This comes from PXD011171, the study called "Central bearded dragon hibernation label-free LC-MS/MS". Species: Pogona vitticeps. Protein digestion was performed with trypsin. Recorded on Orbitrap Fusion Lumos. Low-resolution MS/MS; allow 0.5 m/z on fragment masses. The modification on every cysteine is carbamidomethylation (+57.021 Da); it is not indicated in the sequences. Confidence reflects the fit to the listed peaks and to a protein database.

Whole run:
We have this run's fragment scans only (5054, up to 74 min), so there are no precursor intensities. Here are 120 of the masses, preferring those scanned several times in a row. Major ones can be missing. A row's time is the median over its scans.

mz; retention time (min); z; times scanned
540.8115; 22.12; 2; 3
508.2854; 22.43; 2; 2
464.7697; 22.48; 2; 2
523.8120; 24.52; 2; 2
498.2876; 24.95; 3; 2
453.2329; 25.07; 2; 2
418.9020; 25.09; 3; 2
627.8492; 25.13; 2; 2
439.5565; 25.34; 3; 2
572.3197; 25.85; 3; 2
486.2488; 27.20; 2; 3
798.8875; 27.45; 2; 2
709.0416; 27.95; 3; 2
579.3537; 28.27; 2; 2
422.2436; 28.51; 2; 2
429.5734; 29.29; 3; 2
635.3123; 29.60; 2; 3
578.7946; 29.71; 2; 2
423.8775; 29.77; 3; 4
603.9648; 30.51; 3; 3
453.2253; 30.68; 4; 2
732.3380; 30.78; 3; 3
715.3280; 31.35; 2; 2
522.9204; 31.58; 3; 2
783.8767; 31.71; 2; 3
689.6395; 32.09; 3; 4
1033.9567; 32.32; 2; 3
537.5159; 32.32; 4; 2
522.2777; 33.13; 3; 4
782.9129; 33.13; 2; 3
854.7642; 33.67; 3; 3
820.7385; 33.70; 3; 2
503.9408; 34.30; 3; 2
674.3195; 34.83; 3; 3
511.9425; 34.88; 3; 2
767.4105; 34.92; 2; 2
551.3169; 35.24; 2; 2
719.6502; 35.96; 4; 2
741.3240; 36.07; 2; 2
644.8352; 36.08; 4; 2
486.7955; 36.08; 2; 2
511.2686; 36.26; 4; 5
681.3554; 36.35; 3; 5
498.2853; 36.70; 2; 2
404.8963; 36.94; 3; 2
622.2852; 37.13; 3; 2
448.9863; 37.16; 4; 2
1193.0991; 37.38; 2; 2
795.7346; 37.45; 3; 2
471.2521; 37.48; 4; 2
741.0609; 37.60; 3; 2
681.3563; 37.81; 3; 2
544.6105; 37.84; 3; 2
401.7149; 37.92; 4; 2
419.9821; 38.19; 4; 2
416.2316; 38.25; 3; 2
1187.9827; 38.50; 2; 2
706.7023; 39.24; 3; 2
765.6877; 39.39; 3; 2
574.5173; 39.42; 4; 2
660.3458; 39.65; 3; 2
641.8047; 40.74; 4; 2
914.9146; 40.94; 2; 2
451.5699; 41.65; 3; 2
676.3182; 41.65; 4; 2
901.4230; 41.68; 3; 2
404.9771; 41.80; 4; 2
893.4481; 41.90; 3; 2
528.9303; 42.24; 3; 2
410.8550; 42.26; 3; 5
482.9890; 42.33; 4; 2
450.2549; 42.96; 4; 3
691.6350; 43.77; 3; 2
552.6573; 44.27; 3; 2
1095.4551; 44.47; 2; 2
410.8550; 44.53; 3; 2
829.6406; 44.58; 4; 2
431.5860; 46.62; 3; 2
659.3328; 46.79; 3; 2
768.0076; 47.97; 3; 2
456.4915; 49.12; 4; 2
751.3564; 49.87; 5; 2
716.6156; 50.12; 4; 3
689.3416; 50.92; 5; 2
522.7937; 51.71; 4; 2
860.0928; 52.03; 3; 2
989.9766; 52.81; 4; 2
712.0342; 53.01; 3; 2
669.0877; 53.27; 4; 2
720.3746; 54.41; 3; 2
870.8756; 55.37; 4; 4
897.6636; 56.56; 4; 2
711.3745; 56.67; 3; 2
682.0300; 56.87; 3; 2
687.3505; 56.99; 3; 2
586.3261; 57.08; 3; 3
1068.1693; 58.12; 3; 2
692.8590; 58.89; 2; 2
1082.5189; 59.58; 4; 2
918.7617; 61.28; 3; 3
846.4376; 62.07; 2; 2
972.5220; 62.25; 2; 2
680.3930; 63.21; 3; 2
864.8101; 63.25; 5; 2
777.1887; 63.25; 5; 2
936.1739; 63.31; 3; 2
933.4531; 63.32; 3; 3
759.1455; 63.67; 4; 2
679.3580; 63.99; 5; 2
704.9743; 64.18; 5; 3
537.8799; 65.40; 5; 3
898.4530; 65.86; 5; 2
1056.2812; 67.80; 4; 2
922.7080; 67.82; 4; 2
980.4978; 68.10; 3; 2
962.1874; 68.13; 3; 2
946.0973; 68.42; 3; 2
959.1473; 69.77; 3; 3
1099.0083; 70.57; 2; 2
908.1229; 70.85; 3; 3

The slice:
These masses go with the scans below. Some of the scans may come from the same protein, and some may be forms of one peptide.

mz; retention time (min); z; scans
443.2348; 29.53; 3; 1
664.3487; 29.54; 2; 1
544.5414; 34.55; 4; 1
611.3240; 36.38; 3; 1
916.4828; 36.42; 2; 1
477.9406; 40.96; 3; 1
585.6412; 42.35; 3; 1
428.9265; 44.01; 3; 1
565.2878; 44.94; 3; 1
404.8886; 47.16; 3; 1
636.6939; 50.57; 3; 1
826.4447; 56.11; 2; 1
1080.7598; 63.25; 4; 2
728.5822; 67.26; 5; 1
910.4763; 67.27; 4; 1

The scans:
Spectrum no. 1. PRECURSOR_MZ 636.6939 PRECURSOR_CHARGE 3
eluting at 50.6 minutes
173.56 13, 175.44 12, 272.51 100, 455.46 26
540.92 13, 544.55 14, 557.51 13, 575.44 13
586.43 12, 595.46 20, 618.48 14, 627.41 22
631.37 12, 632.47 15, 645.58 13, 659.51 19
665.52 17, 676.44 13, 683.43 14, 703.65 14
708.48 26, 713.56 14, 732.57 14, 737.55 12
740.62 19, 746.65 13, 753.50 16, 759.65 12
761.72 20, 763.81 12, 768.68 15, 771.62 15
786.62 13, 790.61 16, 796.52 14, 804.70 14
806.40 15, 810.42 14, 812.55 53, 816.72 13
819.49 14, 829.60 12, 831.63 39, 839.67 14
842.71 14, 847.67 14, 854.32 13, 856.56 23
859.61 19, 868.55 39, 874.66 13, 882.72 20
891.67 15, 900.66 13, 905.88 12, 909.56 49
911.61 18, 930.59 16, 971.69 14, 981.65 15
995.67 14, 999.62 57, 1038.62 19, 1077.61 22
Fragment matches:
272.51  y2
455.46  y8²⁺
645.58  b5
732.57  b6
761.72  b14²⁺
812.55  y7
831.63  b7
909.56  y8
981.65  b9-H2O
999.62  b9
1077.61  y10
Top hit: KKIQFSVPAPPSQLDPR - fairly high, 95%
Protein: Protein phosphatase 1 regulatory subunit 1B (PPP1R1B, A0A6J0U2M2)

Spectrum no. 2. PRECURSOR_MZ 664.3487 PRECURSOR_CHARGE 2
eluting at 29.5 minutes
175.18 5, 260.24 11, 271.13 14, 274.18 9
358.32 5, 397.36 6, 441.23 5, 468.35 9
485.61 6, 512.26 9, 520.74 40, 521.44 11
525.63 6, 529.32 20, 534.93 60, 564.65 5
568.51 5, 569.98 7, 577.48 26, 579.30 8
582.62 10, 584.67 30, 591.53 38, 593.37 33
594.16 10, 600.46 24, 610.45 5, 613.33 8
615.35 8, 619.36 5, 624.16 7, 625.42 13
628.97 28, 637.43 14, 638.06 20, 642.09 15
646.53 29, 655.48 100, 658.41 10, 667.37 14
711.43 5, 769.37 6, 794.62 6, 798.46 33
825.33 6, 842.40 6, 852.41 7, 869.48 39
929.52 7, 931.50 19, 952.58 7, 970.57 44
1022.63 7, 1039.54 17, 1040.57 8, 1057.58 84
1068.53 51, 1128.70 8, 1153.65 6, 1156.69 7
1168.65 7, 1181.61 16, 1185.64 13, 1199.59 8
Fragment matches:
260.24  y2
271.13  b3
358.32  b4
397.36  y3
441.23  b5-H2O
512.26  b6-H2O
529.32  y9²⁺
534.93  b10²⁺
591.53  b11²⁺
593.37  y10²⁺
628.97  y11²⁺
655.48  prec-H2O²⁺
667.37  y5
798.46  y6
852.41  y7-NH3
869.48  y7
931.50  b9
952.58  y8-H2O
970.57  y8
1039.54  y9-H2O
1057.58  y9
1068.53  b10
1153.65  a11
1168.65  y10-NH3
1181.61  b11
1185.64  y10
Top hit: AAQSTAMNRHIK - high, 99%
Protein: Vesicle-fusing ATPase (NSF, A0A6J0U1B5)

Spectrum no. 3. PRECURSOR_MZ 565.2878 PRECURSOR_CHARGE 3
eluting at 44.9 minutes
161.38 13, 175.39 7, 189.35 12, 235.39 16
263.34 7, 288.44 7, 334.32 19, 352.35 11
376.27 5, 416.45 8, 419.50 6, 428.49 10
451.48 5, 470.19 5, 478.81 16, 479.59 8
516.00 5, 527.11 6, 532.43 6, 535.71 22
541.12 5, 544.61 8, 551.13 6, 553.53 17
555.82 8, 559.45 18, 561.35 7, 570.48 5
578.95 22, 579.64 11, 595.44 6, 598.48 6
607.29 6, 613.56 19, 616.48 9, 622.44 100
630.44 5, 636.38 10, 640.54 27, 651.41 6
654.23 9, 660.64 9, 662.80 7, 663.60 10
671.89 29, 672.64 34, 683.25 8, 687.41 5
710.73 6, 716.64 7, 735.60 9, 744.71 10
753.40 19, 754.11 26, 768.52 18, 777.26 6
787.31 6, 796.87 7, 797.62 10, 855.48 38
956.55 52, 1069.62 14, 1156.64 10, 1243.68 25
Fragment matches:
175.39  y1
189.35  b2
288.44  y2
334.32  b3-H2O
352.35  b3
416.45  y3
419.50  y7-H2O²⁺
428.49  y7²⁺
451.48  b4
478.81  y8²⁺
535.71  y9²⁺
553.53  y4
559.45  prec-H2O³⁺
578.95  y10²⁺
607.29  b6-H2O
613.56  y11-H2O²⁺
622.44  y11²⁺
640.54  y5
671.89  y12²⁺
744.71  y13-H2O²⁺
753.40  y13²⁺
768.52  y6
796.87  y14²⁺
855.48  y7
956.55  y8
1069.62  y9
1156.64  y10
1243.68  y11
Top hit: TSYVSSLTSQSHQIR - high, 99%
Protein: Voltage-dependent N-type calcium channel subunit alpha (CACNA1B, A0ABM5F6U6)

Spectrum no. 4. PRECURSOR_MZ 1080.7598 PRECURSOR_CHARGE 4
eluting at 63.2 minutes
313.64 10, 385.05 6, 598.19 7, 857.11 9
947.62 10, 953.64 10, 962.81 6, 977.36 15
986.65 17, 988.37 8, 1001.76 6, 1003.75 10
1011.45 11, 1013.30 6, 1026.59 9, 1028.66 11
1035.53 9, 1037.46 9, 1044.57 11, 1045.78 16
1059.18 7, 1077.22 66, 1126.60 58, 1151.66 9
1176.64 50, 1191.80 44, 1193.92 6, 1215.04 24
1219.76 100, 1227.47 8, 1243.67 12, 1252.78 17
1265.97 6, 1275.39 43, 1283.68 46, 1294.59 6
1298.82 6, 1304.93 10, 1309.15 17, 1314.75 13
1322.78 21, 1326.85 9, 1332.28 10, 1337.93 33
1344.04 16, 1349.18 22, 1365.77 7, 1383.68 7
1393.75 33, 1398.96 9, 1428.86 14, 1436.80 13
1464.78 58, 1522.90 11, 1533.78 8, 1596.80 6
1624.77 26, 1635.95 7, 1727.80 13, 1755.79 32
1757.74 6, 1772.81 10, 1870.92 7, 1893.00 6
Fragment matches: no ion series assigned
Top hit: not identified

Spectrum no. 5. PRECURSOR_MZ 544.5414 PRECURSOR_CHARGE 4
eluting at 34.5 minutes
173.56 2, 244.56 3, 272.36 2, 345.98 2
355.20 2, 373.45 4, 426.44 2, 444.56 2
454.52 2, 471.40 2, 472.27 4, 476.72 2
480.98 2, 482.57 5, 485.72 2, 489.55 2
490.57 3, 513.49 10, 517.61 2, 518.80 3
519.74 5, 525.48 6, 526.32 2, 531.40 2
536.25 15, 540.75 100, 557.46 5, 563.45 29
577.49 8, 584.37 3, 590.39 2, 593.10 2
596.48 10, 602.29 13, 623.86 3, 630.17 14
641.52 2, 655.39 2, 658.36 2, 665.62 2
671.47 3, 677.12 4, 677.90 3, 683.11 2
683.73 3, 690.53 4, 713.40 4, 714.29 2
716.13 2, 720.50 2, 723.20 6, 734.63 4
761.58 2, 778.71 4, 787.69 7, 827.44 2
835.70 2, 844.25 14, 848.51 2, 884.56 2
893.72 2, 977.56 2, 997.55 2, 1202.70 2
Fragment matches:
471.40  b4-H2O
536.25  b9²⁺
563.45  y15³⁺
577.49  y5
584.37  b5-H2O
596.48  y16³⁺
602.29  b5
630.17  y17³⁺
690.53  y6
713.40  b6-H2O
714.29  b6-H2O iso1
723.20  y13²⁺
787.69  y14²⁺
844.25  y15²⁺
848.51  y8
977.56  y9
1202.70  y11
Top hit: QCTVLENKPKESALSKSQK - high, 99%
Protein: Protein phosphatase 1 regulatory subunit 1B (PPP1R1B, A0A6J0U2M2)

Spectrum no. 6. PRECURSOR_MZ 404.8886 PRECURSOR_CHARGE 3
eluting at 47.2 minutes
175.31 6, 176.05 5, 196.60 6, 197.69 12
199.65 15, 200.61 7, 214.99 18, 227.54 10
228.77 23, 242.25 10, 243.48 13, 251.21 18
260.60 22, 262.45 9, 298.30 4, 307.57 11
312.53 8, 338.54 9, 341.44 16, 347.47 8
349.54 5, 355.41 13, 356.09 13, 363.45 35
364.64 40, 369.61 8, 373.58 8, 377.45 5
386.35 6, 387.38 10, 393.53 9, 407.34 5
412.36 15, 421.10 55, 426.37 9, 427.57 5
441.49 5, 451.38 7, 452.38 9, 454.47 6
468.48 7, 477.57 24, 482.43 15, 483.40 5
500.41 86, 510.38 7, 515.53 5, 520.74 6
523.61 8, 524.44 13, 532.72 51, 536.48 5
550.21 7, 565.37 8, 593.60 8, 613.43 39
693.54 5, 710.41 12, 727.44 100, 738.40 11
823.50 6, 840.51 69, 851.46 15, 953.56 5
Fragment matches:
175.31  y1
242.25  b2-H2O
243.48  y6³⁺
262.45  y2
307.57  y5²⁺
363.45  y3
364.64  y6²⁺
421.10  y7²⁺
477.57  y8²⁺
482.43  y4-H2O
500.41  y4
613.43  y5
727.44  y6
823.50  y7-NH3
840.51  y7
953.56  y8
Top hit: MQILNIHTSR - high, 99%
Protein: Vesicle-fusing ATPase (NSF, A0A6J0U1B5)

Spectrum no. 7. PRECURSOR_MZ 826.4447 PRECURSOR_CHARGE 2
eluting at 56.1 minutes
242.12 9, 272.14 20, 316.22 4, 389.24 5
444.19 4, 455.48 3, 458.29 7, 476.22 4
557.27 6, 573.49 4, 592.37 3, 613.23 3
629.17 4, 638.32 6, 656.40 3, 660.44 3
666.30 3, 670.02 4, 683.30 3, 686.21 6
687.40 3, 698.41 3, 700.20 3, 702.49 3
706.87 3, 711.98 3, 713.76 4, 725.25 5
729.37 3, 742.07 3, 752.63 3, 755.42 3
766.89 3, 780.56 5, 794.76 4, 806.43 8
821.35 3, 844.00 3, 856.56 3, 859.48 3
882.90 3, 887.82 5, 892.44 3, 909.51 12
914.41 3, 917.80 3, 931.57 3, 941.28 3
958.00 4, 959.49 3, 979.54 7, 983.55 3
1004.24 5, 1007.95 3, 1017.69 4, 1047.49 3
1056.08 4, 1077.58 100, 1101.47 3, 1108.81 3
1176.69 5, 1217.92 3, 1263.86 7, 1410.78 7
Relative to scan 1, the neutral mass is about 256.19 Da lighter. Recurring here: that scan's y2, y8 and y10. Moved by the same mass: scan 1's b5 to 389.24 (b3 here), b6 to 476.22 (b4 here).
Fragment matches:
242.12  b2
272.14  y2
389.24  b3
458.29  b4-H2O
476.22  b4
557.27  b5-H2O
698.41  y6-NH3
892.44  y8-NH3
909.51  y8
1077.58  y10
1176.69  y11
1410.78  y13
Top hit: IQFSVPAPPSQLDPR - fairly high, 90%
Protein: Protein phosphatase 1 regulatory subunit 1B (PPP1R1B, A0A6J0U2M2)

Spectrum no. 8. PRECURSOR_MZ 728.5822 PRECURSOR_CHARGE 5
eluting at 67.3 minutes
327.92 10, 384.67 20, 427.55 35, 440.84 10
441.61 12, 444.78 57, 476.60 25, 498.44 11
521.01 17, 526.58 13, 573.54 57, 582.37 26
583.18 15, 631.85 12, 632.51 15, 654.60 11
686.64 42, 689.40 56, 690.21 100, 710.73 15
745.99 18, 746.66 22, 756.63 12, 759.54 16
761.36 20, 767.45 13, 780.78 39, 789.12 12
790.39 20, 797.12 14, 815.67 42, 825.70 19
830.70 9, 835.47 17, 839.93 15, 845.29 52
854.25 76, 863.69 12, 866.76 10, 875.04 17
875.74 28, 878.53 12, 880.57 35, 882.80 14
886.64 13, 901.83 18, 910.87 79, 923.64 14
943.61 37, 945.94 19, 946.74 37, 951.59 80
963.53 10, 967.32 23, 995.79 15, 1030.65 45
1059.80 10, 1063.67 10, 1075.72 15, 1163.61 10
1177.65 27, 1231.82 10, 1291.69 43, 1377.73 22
Fragment matches:
327.92  b5²⁺
440.84  b7²⁺
476.60  b8²⁺
573.54  y5
582.37  b10²⁺
631.85  b11²⁺
654.60  b5
686.64  y6
689.40  b12²⁺
710.73  y13²⁺
745.99  b13²⁺
767.45  b6
815.67  y7
825.70  y15²⁺
854.25  b15²⁺
875.04  y16²⁺
880.57  b7
886.64  y8
910.87  y17²⁺ or b16²⁺
923.64  a8
943.61  y9
945.94  b17²⁺
951.59  b8
967.32  y18²⁺
995.79  b18²⁺
1030.65  y10
1163.61  b10
1177.65  y11
1231.82  b22²⁺
1291.69  y12
1377.73  b12
Top hit: MRTHQLLAPDVDISELAVETKNFSGAELEGLVR - high, 99%
Protein: Vesicle-fusing ATPase (NSF, A0A6J0U1B5)

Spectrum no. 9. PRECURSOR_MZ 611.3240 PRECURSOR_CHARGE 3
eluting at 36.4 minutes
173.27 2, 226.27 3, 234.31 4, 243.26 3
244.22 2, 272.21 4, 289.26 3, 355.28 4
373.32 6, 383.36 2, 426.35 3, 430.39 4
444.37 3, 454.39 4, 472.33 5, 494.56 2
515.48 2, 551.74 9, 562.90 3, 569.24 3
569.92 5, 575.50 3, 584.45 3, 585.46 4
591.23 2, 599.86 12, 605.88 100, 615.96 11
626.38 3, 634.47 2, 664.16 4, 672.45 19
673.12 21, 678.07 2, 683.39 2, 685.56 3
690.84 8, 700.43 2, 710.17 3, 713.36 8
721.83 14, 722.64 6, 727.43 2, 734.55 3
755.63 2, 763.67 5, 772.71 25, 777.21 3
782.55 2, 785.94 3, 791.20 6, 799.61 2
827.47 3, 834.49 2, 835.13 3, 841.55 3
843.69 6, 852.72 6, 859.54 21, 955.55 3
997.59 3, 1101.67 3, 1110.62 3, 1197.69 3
Against scan 5, this peptide measures about 343.19 Da lighter. Moved by the same mass, divided by the ion's charge: scan 5's y5 to 234.31 (y2 here), y9 to 634.47 (y6 here), y11 to 859.54 (y8 here), y13²⁺ to 551.74 (y10²⁺ here), y14²⁺ to 615.96 (y11²⁺ here).
Fragment matches:
234.31  y2
289.26  b2
430.39  y8²⁺
551.74  y10²⁺
599.86  b10²⁺
615.96  y11²⁺
634.47  y6
672.45  y12²⁺
721.83  y13²⁺
772.71  y14²⁺
827.47  b7-H2O
859.54  y8
1101.67  y10
Top hit: QCTVLENKPKESALSK - high, 99%
Protein: Protein phosphatase 1 regulatory subunit 1B (PPP1R1B, A0A6J0U2M2)

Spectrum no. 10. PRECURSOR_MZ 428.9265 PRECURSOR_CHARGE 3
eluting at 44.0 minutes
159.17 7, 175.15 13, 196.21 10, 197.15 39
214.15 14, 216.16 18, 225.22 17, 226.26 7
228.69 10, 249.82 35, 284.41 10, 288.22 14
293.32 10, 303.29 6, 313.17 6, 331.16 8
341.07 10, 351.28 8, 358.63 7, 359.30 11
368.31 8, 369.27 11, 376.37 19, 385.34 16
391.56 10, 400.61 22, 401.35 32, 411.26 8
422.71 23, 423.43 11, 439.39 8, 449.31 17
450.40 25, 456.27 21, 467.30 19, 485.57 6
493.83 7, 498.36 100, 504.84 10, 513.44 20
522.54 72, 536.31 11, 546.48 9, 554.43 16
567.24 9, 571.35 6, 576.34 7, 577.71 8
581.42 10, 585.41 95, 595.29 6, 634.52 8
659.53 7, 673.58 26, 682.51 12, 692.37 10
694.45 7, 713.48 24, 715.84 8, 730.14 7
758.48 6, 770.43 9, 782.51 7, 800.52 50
Fragment matches:
175.15  y1
214.15  a2
249.82  y4²⁺
288.22  y2
293.32  y5²⁺
368.31  b4-H2O
385.34  b8-H2O²⁺
401.35  y3
450.40  y8²⁺
467.30  b5-H2O
493.83  y9²⁺
498.36  y4
522.54  y10²⁺
585.41  y5
713.48  y6
782.51  y7-H2O
800.52  y7
Top hit: QLGSVSKSPLLR - high, 99%
Protein: Protein phosphatase 1 regulatory subunit 1B (PPP1R1B, A0A6J0U2M2)

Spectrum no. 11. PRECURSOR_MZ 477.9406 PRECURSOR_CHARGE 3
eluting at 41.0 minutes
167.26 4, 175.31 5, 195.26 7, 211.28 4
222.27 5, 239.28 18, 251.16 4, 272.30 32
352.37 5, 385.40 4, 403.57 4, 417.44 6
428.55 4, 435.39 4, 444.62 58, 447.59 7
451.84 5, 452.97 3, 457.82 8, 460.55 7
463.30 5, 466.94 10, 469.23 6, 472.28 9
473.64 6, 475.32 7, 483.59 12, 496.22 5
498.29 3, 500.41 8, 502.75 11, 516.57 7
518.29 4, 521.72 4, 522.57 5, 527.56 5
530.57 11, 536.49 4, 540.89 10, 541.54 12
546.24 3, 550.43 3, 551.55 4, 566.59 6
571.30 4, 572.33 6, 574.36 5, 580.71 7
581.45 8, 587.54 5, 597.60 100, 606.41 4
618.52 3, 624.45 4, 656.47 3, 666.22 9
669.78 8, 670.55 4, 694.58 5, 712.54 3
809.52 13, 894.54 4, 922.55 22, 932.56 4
Fragment matches:
175.31  y1
211.28  a2
239.28  b2
272.30  y2
352.37  b3
417.44  b7²⁺
444.62  y11³⁺
466.94  b8²⁺
472.28  prec-H2O³⁺
483.59  y8²⁺
500.41  y4
516.57  b9²⁺
540.89  y9²⁺
597.60  y10²⁺
606.41  b5-NH3
666.22  y11²⁺
712.54  y6
809.52  y7
932.56  b8
Top hit: THLDRPLVVEPR - high, 99%
Protein: Voltage-dependent N-type calcium channel subunit alpha (CACNA1B, A0ABM5F6U6)

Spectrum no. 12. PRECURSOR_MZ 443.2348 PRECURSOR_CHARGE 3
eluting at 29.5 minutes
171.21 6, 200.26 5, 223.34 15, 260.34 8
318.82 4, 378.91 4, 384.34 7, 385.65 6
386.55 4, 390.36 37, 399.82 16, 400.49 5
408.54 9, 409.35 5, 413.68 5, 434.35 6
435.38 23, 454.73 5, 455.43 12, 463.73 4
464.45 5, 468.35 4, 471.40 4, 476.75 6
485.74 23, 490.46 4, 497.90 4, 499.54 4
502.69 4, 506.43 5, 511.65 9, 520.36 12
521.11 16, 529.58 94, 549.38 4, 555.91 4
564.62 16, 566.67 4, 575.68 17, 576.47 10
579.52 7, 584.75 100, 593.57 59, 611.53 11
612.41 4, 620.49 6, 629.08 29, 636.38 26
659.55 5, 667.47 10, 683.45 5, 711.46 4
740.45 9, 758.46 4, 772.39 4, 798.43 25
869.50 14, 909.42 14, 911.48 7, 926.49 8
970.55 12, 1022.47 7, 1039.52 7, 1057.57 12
Same neutral mass as scan 2, in a different charge state and at about the same time. Shared peaks include scan 2's y5, y6, y7, y8, y9, y9²⁺, y10²⁺ and y11²⁺.
Fragment matches:
260.34  y2
399.82  y6²⁺
435.38  y7²⁺
485.74  y8²⁺
520.36  y9-H2O²⁺
529.58  y9²⁺
593.57  y10²⁺
629.08  y11²⁺
667.47  y5
798.43  y6
869.50  y7
970.55  y8
1057.57  y9
Top hit: AAQSTAMNRHIK - high, 99%
Protein: Vesicle-fusing ATPase (NSF, A0A6J0U1B5)

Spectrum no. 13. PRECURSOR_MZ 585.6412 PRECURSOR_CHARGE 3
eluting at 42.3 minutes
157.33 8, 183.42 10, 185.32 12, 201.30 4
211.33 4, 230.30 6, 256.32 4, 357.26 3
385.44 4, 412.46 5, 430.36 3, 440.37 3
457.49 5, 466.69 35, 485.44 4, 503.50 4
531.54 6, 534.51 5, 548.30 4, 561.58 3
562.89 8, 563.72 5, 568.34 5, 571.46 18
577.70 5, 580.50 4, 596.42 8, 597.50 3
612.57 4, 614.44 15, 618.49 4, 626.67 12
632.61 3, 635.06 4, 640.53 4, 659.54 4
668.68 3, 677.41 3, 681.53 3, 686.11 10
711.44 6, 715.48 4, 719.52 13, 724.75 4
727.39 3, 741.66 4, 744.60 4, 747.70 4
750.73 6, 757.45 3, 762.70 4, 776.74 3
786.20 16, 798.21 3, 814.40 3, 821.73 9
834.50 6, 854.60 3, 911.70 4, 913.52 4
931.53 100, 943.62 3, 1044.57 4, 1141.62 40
Fragment matches:
185.32  b2
256.32  b3
385.44  b4
466.69  y8²⁺
531.54  y4
571.46  y10²⁺
596.42  b6-H2O
597.50  b6-H2O iso1
614.44  b6
618.49  y5
626.67  y11-H2O²⁺
686.11  y12²⁺
711.44  b7
719.52  y6
786.20  y14²⁺
821.73  y15²⁺
834.50  y7
913.52  y8-H2O
931.53  y8
1044.57  y9
1141.62  y10
Top hit: LAAETQPIPDTSPMKR - high, 99%
Protein: Voltage-dependent N-type calcium channel subunit alpha (CACNA1B, A0ABM5F6U6)

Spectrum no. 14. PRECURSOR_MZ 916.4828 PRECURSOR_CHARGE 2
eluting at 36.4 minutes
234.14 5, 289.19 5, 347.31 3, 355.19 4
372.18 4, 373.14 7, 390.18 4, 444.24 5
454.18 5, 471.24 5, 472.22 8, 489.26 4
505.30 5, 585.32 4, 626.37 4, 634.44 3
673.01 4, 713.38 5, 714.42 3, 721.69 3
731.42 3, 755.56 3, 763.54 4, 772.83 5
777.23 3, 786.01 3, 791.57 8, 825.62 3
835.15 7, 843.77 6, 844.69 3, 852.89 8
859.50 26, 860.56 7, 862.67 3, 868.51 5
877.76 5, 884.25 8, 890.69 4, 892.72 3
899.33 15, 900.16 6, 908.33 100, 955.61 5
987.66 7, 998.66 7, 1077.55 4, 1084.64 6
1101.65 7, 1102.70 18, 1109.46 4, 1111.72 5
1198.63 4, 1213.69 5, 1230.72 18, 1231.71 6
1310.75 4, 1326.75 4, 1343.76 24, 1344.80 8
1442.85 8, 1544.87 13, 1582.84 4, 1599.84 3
The same neutral mass as scan 9, at another charge and at about the same time. Shared peaks include scan 9's b2, y2, y6, y8 and y10.
Fragment matches:
234.14  y2
289.19  b2
347.31  y3
372.18  b3-H2O
373.14  b3-NH3
390.18  b3
471.24  b4-H2O
472.22  b4-NH3
489.26  b4
505.30  y5
585.32  b5-NH3
634.44  y6
713.38  b6-H2O
731.42  b6
859.50  y8
860.56  y8 iso1
908.33  prec-NH3²⁺
955.61  b8-H2O
987.66  y9
1084.64  y10-NH3
1101.65  y10
1198.63  b10
1213.69  y11-NH3
1230.72  y11
1231.71  y11 iso1
1310.75  b11-NH3
1326.75  y12-NH3
1343.76  y12
1344.80  y12 iso1
1442.85  y13
Top hit: QCTVLENKPKESALSK - high, 99%
Protein: Protein phosphatase 1 regulatory subunit 1B (PPP1R1B, A0A6J0U2M2)

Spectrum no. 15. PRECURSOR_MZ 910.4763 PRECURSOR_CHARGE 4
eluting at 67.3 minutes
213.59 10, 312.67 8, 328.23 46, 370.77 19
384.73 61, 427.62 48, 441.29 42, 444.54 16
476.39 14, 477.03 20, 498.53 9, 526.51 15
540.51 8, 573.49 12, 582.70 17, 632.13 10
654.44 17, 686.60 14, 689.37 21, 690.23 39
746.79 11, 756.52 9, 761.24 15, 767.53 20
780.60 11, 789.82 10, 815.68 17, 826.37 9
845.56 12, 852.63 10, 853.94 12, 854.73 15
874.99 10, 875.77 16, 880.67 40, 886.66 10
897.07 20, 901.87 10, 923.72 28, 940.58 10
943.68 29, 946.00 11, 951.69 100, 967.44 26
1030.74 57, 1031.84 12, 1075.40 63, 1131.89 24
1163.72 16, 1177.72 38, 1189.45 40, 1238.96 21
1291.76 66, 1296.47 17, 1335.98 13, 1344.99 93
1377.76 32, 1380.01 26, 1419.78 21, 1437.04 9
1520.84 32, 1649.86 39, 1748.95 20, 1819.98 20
The same neutral mass as scan 8, at another charge and at about the same time. Shared peaks include scan 8's y7, y8, y9, y10, y11, y12, y16²⁺ and y18²⁺.
Fragment matches:
444.54  y4
476.39  b8²⁺
526.51  b4
573.49  y5
582.70  b10²⁺
632.13  b11²⁺
654.44  b5
686.60  y6
689.37  b12²⁺
761.24  y14²⁺
767.53  b6
789.82  b14²⁺
815.68  y7
826.37  y23³⁺
852.63  a7
853.94  b15²⁺
874.99  y16²⁺
880.67  b7
886.66  y8
897.07  y25³⁺
943.68  y9
946.00  b17²⁺
951.69  b8
967.44  y18²⁺
1030.74  y10
1075.40  y20²⁺
1131.89  y21²⁺
1163.72  b10
1177.72  y11
1189.45  y22²⁺
1238.96  y23²⁺
1291.76  y12
1296.47  y24²⁺ or b23-H2O²⁺
1335.98  y25-H2O²⁺
1344.99  y25²⁺
1377.76  b12
1419.78  y13
1437.04  y27²⁺
1520.84  y14
1649.86  y15
1748.95  y16
1819.98  b16 or y17
Top hit: MRTHQLLAPDVDISELAVETKNFSGAELEGLVR - high, 99%
Protein: Vesicle-fusing ATPase (NSF, A0A6J0U1B5)

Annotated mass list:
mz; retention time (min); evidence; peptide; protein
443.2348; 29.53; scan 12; AAQSTAMNRHIK; NSF
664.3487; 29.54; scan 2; AAQSTAMNRHIK; NSF
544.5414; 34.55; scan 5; QCTVLENKPKESALSKSQK; PPP1R1B
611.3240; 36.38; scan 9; QCTVLENKPKESALSK; PPP1R1B
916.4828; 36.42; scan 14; QCTVLENKPKESALSK; PPP1R1B
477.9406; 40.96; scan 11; THLDRPLVVEPR; CACNA1B
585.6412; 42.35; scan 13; LAAETQPIPDTSPMKR; CACNA1B
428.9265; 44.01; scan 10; QLGSVSKSPLLR; PPP1R1B
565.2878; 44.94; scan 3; TSYVSSLTSQSHQIR; CACNA1B
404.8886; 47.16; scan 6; MQILNIHTSR; NSF
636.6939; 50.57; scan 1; KKIQFSVPAPPSQLDPR; PPP1R1B
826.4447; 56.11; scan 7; IQFSVPAPPSQLDPR; PPP1R1B
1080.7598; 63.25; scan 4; unknown; -
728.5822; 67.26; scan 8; MRTHQLLAPDVDISELAVETKNFSGAELEGLVR; NSF
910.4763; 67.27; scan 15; MRTHQLLAPDVDISELAVETKNFSGAELEGLVR; NSF

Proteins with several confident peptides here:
- Scans 1, 5, 7, 9, 10 and 14: 5 peptides of Protein phosphatase 1 regulatory subunit 1B (PPP1R1B, A0A6J0U2M2). These scans cover residues 7-23 and 140-170 of its 256 residues.
- Scans 2, 6, 8, 12 and 15: 3 peptides of Vesicle-fusing ATPase (NSF, A0A6J0U1B5). These scans cover residues 404-458 of its 742 residues.
- Scans 3, 11 and 13: 3 peptides of Voltage-dependent N-type calcium channel subunit alpha (CACNA1B, A0ABM5F6U6). These scans cover residues 755-766, 1955-1970 and 2226-2240 of its 2275 residues.